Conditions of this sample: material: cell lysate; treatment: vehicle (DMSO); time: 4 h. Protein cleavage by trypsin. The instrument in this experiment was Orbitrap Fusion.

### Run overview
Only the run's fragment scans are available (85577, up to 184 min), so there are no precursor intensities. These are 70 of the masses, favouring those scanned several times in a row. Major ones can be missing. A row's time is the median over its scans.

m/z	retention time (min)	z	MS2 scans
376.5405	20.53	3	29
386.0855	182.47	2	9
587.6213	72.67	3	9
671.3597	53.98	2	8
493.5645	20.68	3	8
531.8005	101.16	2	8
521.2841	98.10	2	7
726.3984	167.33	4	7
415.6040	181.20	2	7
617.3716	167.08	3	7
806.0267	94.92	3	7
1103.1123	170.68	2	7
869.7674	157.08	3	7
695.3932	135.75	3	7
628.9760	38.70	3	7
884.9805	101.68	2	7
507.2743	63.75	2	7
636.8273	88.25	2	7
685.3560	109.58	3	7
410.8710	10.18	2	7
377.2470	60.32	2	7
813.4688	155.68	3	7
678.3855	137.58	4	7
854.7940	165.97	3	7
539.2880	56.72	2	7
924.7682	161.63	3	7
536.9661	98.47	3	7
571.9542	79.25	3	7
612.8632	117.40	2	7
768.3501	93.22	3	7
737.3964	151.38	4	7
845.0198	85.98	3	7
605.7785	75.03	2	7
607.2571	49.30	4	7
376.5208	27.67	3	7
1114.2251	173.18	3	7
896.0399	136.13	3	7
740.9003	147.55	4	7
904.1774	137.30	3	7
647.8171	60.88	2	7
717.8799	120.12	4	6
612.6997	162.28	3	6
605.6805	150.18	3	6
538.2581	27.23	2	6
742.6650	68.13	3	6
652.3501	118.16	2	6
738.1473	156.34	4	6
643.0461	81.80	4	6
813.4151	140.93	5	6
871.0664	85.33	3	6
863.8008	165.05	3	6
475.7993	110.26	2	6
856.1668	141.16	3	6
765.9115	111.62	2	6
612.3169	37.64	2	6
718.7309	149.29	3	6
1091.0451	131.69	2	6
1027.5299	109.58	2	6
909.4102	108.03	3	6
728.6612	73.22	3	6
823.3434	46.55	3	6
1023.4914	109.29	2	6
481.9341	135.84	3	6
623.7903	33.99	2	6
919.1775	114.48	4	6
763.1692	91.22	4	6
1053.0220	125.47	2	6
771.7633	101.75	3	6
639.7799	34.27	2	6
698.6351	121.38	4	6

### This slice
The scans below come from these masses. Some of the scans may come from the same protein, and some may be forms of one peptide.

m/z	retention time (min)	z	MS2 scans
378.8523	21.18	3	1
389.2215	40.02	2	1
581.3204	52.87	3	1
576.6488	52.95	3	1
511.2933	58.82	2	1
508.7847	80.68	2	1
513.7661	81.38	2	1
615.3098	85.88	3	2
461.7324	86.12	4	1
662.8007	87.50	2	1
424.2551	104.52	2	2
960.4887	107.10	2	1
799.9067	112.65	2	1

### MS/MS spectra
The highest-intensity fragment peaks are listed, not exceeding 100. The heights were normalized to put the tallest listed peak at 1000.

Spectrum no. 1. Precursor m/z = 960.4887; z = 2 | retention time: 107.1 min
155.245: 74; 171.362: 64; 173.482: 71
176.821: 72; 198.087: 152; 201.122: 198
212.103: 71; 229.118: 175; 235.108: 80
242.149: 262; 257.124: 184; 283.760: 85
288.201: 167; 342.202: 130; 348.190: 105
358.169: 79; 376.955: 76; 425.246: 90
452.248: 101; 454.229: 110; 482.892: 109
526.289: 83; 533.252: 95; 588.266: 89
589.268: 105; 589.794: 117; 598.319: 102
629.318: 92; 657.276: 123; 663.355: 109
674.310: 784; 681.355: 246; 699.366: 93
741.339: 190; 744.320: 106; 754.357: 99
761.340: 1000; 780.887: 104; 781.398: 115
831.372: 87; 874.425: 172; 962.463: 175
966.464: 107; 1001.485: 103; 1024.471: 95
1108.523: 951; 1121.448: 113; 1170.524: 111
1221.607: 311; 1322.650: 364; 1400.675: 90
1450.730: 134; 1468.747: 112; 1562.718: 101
Assignment: EVIQQTIFSISPNDSNK
Conf.: 99%
Peak labels:
761.340 y7
1108.523 y10
674.310 y6
1322.650 y12
1221.607 y11
242.149 internal-IQ
681.355 b6-H2O
201.122 a2
257.124 internal-QQ
229.118 b2
874.425 y8
342.202 b3
744.320 y7-NH3
348.190 y3
780.887 y14-H2O²⁺
598.319 b5
452.248 b4-H2O
699.366 b6
235.108 internal-FS
358.169 internal-QQT
212.103 internal-PN

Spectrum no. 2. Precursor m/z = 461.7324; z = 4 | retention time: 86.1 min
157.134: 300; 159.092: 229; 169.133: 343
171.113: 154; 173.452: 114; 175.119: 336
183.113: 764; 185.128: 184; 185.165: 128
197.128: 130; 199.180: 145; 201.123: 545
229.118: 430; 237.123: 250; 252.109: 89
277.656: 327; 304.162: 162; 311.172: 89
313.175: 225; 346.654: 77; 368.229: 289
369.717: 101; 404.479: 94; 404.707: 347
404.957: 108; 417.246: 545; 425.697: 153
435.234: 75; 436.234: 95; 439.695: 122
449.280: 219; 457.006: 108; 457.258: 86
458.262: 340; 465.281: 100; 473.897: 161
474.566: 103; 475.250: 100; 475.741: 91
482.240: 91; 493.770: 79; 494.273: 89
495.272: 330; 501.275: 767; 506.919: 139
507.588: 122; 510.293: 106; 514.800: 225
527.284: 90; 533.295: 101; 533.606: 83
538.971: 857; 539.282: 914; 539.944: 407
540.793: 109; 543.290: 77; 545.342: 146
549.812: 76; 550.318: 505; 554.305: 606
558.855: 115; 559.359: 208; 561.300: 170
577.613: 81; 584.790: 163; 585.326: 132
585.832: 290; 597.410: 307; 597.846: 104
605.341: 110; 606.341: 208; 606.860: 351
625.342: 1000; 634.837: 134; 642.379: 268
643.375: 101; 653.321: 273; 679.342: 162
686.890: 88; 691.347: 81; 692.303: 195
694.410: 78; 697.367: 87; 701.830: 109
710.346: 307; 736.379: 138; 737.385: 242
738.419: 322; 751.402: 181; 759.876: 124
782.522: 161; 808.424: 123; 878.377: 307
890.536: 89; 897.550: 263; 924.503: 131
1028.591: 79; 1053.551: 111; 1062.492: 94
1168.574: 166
Assignment: LDPVNHDEWIAHIER
Conf.: 99%
Peak labels:
625.342 y5
539.282 b5
554.305 y4
201.123 a2
417.246 y3
229.118 b2
404.707 y13⁴⁺
175.119 y1
277.656 y4²⁺
738.419 y6
710.346 y11²⁺
653.321 y10²⁺
159.092 W immonium
313.175 y5²⁺
692.303 internal-PVNHDE
1168.574 y9
584.790 y9²⁺
304.162 y2
473.897 y11³⁺
506.919 y12³⁺
924.503 y7
759.876 y12²⁺
1053.551 y8
701.830 y11-NH3²⁺
404.957 y13⁴⁺ iso1
369.717 y6²⁺
311.172 internal-PVN
577.613 y14³⁺

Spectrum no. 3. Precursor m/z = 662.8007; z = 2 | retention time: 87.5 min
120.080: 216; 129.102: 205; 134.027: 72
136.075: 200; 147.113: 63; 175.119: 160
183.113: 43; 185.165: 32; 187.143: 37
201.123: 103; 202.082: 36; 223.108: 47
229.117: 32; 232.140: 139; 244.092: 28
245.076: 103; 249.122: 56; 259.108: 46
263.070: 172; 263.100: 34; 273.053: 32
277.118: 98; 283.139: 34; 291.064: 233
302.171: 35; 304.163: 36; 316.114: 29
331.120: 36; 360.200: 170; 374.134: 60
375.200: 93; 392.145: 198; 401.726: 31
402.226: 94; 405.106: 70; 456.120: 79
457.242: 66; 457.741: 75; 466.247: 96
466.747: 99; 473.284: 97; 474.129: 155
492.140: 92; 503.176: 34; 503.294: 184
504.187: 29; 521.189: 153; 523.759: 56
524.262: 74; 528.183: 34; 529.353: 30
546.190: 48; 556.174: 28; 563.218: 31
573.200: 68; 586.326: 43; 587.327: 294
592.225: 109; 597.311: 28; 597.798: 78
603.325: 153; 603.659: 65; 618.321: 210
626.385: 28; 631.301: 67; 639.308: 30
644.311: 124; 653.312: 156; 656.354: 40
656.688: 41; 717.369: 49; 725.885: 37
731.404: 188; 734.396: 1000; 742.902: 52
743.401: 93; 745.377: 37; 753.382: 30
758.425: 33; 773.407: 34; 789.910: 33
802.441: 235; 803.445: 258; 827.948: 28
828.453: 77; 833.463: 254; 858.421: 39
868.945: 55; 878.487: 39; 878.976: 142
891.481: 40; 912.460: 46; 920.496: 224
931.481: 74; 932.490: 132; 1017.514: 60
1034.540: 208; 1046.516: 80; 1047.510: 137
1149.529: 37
Assignment: C[+58.0055]ENSVFNIQGR
Conf.: 90%
Peak labels:
734.396 y6
587.327 y5
833.463 y7
291.064 b2
920.496 y8
120.080 F immonium
1034.540 y9
263.070 a2
360.200 y3
175.119 y1
474.129 b4-H2O
232.140 y2
473.284 y4
375.200 internal-FNI
492.140 b4
134.027 a1
405.106 b3
573.200 b5-H2O
1017.514 y9-NH3
717.369 y6-NH3
273.053 b2-H2O

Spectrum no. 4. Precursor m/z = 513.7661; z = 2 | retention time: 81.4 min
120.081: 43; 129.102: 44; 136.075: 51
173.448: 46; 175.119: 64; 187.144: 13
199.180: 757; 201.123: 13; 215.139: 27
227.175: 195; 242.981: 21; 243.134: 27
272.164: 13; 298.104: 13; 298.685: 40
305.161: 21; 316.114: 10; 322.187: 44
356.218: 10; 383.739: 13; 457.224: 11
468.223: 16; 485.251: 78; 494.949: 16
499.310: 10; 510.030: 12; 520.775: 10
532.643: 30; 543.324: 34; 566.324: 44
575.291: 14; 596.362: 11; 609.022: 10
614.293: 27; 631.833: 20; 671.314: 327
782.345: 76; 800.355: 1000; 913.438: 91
Assignment: LIEGEYFR
Conf.: 99%
Peak labels:
800.355 y6
199.180 a2
671.314 y5
227.175 b2
913.438 y7
485.251 y3
782.345 y6-H2O
175.119 y1
136.075 Y immonium
322.187 y2
120.081 F immonium
215.139 internal-IE-CO
614.293 y4
243.134 internal-IE
305.161 y2-NH3
468.223 y3-NH3
298.104 internal-EGE-H2O
457.224 y7²⁺
316.114 internal-EGE
356.218 b3

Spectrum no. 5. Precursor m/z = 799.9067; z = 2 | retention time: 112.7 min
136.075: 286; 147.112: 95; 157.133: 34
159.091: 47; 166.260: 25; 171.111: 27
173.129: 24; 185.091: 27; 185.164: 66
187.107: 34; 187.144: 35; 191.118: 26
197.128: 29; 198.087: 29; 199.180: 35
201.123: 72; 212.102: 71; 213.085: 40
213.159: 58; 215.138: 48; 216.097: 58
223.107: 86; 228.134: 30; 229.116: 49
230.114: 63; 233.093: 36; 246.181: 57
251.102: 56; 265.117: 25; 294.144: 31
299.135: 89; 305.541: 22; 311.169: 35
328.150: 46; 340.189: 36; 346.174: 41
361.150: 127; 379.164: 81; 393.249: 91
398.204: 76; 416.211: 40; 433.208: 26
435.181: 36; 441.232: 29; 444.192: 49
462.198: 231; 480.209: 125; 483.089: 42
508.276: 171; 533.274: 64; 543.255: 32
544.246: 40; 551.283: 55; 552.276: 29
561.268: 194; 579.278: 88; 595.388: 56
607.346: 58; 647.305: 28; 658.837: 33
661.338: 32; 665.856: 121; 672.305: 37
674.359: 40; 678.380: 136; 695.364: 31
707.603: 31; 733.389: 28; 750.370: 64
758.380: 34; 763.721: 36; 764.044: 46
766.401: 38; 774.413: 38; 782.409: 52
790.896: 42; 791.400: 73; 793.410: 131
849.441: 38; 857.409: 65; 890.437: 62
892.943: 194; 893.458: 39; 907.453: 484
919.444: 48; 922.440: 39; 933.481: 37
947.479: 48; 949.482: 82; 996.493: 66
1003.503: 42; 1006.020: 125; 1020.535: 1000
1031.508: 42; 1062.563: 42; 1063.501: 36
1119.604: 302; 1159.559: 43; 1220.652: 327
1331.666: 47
Assignment: YSQTVLNDAVDFVK
Conf.: 99%
Peak labels:
1020.535 y9
907.453 y8
1220.652 y11
1119.604 y10
136.075 Y immonium
462.198 b4-H2O
561.268 b5-H2O
508.276 y4
678.380 y6
793.410 y7
361.150 b3-H2O
480.209 b4
665.856 y12-H2O²⁺
147.112 y1
393.249 y3
579.278 b5
223.107 a2
379.164 b3
791.400 parent-NH3²⁺
201.123 internal-TV
212.102 internal-QT-H2O
185.164 internal-VL-CO
230.114 internal-QT
607.346 y5
213.159 internal-VL
216.097 internal-SQ
246.181 y2
251.102 b2
551.283 a5
1003.503 y9-NH3
790.896 parent-H2O²⁺
416.211 internal-SQTV
233.093 b2-H2O
228.134 internal-LN
198.087 internal-SQ-H2O
171.111 internal-AV
433.208 internal-AVDF
173.129 internal-TV-CO

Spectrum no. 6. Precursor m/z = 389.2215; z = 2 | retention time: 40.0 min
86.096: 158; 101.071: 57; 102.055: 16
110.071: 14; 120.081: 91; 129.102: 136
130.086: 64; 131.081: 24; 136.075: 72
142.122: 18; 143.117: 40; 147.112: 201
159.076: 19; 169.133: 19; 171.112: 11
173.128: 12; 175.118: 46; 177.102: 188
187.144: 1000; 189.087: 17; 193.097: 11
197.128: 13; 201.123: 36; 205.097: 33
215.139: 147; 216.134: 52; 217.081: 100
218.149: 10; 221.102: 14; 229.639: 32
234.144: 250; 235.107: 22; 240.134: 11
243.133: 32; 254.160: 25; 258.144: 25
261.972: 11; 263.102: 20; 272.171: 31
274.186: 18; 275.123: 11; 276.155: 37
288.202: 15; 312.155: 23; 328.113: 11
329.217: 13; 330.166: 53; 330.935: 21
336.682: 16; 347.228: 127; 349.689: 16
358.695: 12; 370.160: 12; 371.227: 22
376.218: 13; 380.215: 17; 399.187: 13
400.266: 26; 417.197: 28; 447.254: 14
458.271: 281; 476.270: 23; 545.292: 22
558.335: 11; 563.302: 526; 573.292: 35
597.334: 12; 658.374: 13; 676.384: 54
Assignment: TLSEISK
Conf.: 99%
Peak labels:
187.144 a2
563.302 y5
234.144 y2
147.112 y1
86.096 L/I immonium
215.139 b2
129.102 y1-H2O
347.228 y3
217.081 internal-SE
130.086 y1-NH3
676.384 y6
330.166 internal-LSE
216.134 y2-H2O
201.123 internal-LS
243.133 internal-EI
417.197 internal-SEIS
312.155 internal-LSE-H2O
476.270 y4
545.292 y5-H2O
380.215 parent-H2O²⁺
189.087 internal-SE-CO
102.055 E immonium
658.374 y6-H2O
197.128 b2-H2O
329.217 y3-H2O
173.128 internal-LS-CO

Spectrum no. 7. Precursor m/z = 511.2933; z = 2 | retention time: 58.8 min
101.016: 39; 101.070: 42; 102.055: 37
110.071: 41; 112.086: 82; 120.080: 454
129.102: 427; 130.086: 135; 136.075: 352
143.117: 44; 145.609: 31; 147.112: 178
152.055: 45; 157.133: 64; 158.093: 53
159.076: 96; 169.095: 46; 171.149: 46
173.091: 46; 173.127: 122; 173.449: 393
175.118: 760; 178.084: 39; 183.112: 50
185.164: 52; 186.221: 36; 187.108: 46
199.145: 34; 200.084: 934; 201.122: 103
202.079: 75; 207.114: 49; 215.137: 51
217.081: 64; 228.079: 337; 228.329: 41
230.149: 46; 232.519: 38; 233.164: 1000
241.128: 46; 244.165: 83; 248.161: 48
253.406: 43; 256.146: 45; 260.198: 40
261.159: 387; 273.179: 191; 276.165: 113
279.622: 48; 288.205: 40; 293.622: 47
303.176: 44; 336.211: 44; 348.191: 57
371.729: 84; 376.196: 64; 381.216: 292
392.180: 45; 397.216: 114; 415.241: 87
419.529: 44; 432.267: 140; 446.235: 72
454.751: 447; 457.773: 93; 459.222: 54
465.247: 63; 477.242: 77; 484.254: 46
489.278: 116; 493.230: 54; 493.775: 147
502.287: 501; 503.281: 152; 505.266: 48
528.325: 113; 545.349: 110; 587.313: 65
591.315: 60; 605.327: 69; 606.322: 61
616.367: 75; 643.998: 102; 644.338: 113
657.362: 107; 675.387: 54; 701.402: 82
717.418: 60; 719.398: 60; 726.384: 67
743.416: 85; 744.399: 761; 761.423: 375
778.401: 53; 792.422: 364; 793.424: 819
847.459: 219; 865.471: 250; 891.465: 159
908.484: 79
Assignment: LFSEITRR
Conf.: 98%
Peak labels:
233.164 a2
744.399 y6-NH3
175.118 y1
502.287 parent-H2O²⁺
120.080 F immonium
454.751 y7²⁺
261.159 b2
761.423 y6
381.216 y6²⁺
847.459 b7
273.179 y4²⁺
891.465 y7-NH3
432.267 y3
528.325 y4-NH3
545.349 y4
657.362 y5-NH3
415.241 y3-NH3
743.416 y6-H2O
112.086 R-NH3 immonium
908.484 y7
446.235 y7-NH3²⁺
217.081 internal-SE
348.191 b3
459.222 b4-H2O
158.093 y1-NH3
215.137 internal-IT
102.055 E immonium

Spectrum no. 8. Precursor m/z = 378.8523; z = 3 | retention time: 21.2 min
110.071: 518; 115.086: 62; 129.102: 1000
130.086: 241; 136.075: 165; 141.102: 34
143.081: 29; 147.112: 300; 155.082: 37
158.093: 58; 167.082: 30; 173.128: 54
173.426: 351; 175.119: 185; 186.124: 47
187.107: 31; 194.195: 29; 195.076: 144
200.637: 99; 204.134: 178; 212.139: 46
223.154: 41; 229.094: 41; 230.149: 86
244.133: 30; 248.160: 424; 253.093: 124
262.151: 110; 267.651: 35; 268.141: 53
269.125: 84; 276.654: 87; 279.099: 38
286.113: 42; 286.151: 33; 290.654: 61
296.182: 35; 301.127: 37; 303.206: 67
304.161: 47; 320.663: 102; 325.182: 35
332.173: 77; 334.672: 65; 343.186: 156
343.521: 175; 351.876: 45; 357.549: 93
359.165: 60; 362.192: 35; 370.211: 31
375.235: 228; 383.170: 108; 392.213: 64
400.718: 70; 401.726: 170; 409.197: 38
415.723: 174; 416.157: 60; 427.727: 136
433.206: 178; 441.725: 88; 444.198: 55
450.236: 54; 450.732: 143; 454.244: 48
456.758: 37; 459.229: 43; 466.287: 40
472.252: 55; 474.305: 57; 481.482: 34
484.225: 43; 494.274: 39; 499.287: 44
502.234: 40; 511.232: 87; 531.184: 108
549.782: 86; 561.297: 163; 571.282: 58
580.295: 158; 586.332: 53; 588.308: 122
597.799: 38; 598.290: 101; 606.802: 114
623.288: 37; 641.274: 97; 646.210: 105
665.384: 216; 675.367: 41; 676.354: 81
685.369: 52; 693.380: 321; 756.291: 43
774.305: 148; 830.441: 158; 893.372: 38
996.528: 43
Assignment: LKDHYDDTK
Conf.: 75%
Peak labels:
129.102 y1-H2O
110.071 H immonium
248.160 y2
147.112 y1
130.086 y1-NH3
136.075 Y immonium
531.184 internal-DHYD
641.274 y5
511.232 y8²⁺
230.149 y2-H2O
416.157 internal-DHY
444.198 b7²⁺
494.274 b4
Another precursor seems to contribute: DRSLTKEER/3 at m/z 378.54, with y1 175.119, y2 304.161, b3 359.165, y3 433.206, b4 472.252, y4 561.297

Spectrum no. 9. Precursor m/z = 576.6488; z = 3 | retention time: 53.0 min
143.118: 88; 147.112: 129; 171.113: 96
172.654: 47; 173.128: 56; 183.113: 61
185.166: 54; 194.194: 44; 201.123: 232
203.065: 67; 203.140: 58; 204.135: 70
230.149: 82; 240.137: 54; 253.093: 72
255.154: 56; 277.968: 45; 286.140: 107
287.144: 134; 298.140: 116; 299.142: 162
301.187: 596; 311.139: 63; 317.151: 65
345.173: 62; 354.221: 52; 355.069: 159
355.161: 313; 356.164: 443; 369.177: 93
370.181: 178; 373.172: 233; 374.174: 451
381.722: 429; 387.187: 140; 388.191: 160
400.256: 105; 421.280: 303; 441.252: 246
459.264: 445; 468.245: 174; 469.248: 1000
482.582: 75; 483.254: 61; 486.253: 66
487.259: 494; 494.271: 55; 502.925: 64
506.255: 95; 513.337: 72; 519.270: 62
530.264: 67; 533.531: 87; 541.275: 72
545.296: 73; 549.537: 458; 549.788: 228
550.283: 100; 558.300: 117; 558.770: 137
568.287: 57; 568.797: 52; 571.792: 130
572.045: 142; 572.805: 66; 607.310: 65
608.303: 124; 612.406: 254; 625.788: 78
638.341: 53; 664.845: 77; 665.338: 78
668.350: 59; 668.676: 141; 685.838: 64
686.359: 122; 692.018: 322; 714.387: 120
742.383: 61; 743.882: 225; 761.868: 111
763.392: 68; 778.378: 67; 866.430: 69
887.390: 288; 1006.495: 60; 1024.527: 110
Assignment: LKDHYDDTKVIVPGK
Conf.: 99%
Peak labels:
301.187 y3
421.280 y8²⁺
887.390 b7
612.406 y6
743.882 y13²⁺
558.770 b9²⁺
147.112 y1
608.303 b10²⁺
686.359 y12²⁺
714.387 b12²⁺
400.256 y4
664.845 b11²⁺
513.337 y5
204.135 y2
494.271 b4

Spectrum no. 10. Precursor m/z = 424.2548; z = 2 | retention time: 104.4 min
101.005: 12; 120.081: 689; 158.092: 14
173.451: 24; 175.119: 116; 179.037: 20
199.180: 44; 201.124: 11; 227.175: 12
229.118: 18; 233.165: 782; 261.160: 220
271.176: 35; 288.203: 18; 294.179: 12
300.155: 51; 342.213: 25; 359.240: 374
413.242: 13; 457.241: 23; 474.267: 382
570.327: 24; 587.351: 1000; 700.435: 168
Assignment: FLIDALR
Conf.: 99%
Peak labels:
587.351 y5
233.165 a2
120.081 F immonium
474.267 y4
359.240 y3
261.160 b2
700.435 y6
175.119 y1
300.155 internal-IDA
199.180 internal-LI-CO
271.176 y2-NH3
342.213 y3-NH3
570.327 y5-NH3
457.241 y4-NH3
288.203 y2
229.118 internal-ID
158.092 y1-NH3
413.242 internal-LIDA
294.179 y5²⁺
227.175 internal-LI
201.124 internal-ID-CO

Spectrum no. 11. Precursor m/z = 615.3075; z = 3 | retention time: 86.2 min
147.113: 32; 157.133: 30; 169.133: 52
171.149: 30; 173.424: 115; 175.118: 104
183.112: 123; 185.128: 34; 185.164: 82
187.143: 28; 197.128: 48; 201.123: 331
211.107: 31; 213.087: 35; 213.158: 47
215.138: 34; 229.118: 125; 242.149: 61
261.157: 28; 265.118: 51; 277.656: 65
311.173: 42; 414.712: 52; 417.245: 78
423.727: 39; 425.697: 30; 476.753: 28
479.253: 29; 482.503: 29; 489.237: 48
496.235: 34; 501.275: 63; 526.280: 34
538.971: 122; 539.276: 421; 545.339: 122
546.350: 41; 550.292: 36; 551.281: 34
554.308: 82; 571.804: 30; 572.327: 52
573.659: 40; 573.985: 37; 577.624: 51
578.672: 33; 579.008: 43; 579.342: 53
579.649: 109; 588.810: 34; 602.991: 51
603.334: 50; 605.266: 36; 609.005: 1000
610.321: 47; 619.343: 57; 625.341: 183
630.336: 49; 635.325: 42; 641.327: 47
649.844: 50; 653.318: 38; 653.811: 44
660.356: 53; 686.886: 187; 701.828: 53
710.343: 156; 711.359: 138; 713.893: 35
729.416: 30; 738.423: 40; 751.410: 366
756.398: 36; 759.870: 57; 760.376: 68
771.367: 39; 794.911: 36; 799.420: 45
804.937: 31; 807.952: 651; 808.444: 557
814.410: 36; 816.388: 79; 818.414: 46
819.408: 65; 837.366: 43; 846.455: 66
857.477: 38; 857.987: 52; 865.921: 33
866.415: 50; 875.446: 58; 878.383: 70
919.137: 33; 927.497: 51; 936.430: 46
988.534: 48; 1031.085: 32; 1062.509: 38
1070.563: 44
Same neutral mass as scan 2, in a different charge state and at about the same time. The peaks in common include scan 2's y3, y4, y4²⁺, y5, y6, y10²⁺, y11²⁺ and y12²⁺.
Assignment: LDPVNHDEWIAHIER
Conf.: 99%
Peak labels:
539.276 b5
201.123 a2
625.341 y5
710.343 y11²⁺
229.118 b2
175.118 y1
554.308 y4
417.245 y3
760.376 y12²⁺ iso1
277.656 y4²⁺
759.870 y12²⁺
701.828 y11-NH3²⁺
311.173 internal-PVN
738.423 y6
653.318 y10²⁺
865.921 y14²⁺
211.107 b2-H2O

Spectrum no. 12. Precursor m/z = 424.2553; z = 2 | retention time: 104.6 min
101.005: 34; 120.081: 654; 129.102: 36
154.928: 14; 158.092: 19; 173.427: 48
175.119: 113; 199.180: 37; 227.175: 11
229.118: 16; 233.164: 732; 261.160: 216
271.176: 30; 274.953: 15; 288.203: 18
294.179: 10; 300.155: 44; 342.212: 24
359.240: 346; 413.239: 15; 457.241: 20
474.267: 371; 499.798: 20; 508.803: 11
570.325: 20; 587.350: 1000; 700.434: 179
Same precursor as scan 10 and at about the same time. Shared peaks include that scan's b2, y1, y2, y3, y4, y5, y5²⁺ and y6.
Assignment: FLIDALR
Conf.: 99%
Peak labels:
587.350 y5
233.164 a2
120.081 F immonium
474.267 y4
359.240 y3
261.160 b2
700.434 y6
175.119 y1
300.155 internal-IDA
199.180 internal-LI-CO
271.176 y2-NH3
342.212 y3-NH3
457.241 y4-NH3
570.325 y5-NH3
158.092 y1-NH3
288.203 y2
229.118 internal-ID
413.239 internal-LIDA
227.175 internal-LI
294.179 y5²⁺

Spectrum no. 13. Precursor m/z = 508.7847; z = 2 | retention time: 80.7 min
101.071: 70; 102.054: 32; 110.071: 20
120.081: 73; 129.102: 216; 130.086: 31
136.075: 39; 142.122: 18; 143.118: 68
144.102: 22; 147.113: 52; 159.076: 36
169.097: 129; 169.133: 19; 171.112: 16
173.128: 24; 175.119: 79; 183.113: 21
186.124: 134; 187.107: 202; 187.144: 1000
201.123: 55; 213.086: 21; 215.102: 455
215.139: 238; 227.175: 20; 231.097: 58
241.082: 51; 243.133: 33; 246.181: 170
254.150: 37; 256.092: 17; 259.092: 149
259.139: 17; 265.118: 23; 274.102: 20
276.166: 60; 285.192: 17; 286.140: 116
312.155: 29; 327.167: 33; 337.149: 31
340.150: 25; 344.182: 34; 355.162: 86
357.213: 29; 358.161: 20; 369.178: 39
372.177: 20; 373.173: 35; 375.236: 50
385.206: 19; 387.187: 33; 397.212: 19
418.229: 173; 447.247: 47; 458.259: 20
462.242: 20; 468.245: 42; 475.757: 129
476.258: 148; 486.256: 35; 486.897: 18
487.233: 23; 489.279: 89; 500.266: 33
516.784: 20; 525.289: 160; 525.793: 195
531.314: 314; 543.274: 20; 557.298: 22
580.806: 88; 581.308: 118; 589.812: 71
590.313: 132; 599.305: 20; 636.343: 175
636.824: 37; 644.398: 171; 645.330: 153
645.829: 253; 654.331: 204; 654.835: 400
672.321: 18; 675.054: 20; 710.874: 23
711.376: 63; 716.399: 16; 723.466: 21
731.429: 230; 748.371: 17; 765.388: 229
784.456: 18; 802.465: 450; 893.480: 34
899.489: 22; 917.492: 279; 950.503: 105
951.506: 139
Assignment: VDASIIGDVK
Conf.: 99%
Peak labels:
215.102 b2
802.465 y8
531.314 y5
917.492 y9
731.429 y7
129.102 y1-H2O
187.107 a2
418.229 y4
644.398 y6
246.181 y2
286.140 b3
355.162 b4-H2O
147.113 y1
468.245 b5-H2O
373.173 b4
486.256 b5
344.182 y3-NH3
387.187 internal-DASI
500.266 parent-NH3²⁺
130.086 y1-NH3
357.213 y7-H2O²⁺
899.489 y9-H2O
458.259 a5
274.102 internal-DAS
385.206 internal-IGDV
784.456 y8-H2O
256.092 internal-DAS-H2O
Another precursor seems to contribute: TLEEVGKEFNVTR/3 at m/z 507.93, with y1 175.119, b2 215.139, y2 276.166, y3 375.236, y4 489.279, y5 636.343, y6 765.388, y7 893.480, y8 950.503

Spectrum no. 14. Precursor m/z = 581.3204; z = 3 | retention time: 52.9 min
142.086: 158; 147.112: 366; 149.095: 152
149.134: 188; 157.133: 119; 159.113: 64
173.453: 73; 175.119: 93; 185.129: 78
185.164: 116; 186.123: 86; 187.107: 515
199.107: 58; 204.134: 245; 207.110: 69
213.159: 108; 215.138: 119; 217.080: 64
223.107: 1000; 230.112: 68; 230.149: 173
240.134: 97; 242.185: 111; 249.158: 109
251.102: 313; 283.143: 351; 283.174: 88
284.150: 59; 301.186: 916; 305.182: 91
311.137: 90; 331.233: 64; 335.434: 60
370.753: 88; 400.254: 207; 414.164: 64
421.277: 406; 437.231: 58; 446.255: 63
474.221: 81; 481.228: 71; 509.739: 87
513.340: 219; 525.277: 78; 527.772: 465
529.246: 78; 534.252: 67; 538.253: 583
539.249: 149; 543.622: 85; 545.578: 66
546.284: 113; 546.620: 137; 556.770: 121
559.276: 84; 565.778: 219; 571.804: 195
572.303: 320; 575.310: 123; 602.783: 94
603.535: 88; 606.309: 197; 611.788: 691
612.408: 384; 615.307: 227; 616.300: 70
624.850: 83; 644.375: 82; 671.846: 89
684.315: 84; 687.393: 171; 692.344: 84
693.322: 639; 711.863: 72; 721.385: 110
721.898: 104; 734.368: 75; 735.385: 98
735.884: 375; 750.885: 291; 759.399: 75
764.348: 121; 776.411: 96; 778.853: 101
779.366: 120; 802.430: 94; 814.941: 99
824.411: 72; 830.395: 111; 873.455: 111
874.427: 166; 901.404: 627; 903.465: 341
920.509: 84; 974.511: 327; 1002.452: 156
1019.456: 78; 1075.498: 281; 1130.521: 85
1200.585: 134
Assignment: LKDHYEDTKVIVPGK
Conf.: 99%
Peak labels:
301.186 y3
901.404 b7
187.107 y2-NH3
421.277 y8²⁺
612.408 y6
147.112 y1
750.885 y13²⁺
204.134 y2
615.307 b10²⁺
513.340 y5
565.778 b9²⁺
400.254 y4
606.309 b10-H2O²⁺
1002.452 b8
575.310 parent-H2O³⁺
556.770 b9-H2O²⁺
242.185 b2
721.385 b12²⁺
814.941 y14²⁺
671.846 b11²⁺
370.753 y7²⁺
283.174 y3-H2O
186.123 y2-H2O
543.622 y14³⁺
624.850 y11²⁺
474.221 internal-EDTK

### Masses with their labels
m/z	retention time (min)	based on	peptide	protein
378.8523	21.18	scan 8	LKDHYDDTK (uncertain)	dnaN, if the peptide is right
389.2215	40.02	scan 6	TLSEISK	dnaN
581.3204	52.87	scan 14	LKDHYEDTKVIVPGK	a variant or close relative of dnaN
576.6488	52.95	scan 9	LKDHYDDTKVIVPGK	dnaN
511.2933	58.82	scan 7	LFSEITRR	dnaN
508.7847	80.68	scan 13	VDASIIGDVK	ilvB
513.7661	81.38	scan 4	LIEGEYFR	dnaN
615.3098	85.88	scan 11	LDPVNHDEWIAHIER	ilvB
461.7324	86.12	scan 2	LDPVNHDEWIAHIER	ilvB
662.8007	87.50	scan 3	C[+58.0055]ENSVFNIQGR	dnaN
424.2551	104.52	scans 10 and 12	FLIDALR	dnaN
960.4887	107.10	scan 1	EVIQQTIFSISPNDSNK	dnaN
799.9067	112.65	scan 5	YSQTVLNDAVDFVK	ilvB

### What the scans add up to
- Scans 1, 3, 4, 6, 7, 9, 10, 12 and 14: 8 peptides of Beta sliding clamp (dnaN, A0ABV1D4G5, Enterocloster hominis) or of its close relatives. Scan 8 may belong here too.
- Scans 2, 5, 11 and 13: 3 peptides of Acetolactate synthase (ilvB, C0CZM6, [Clostridium] asparagiforme). These scans cover residues 313-322, 332-346 and 481-494 of its 560 residues.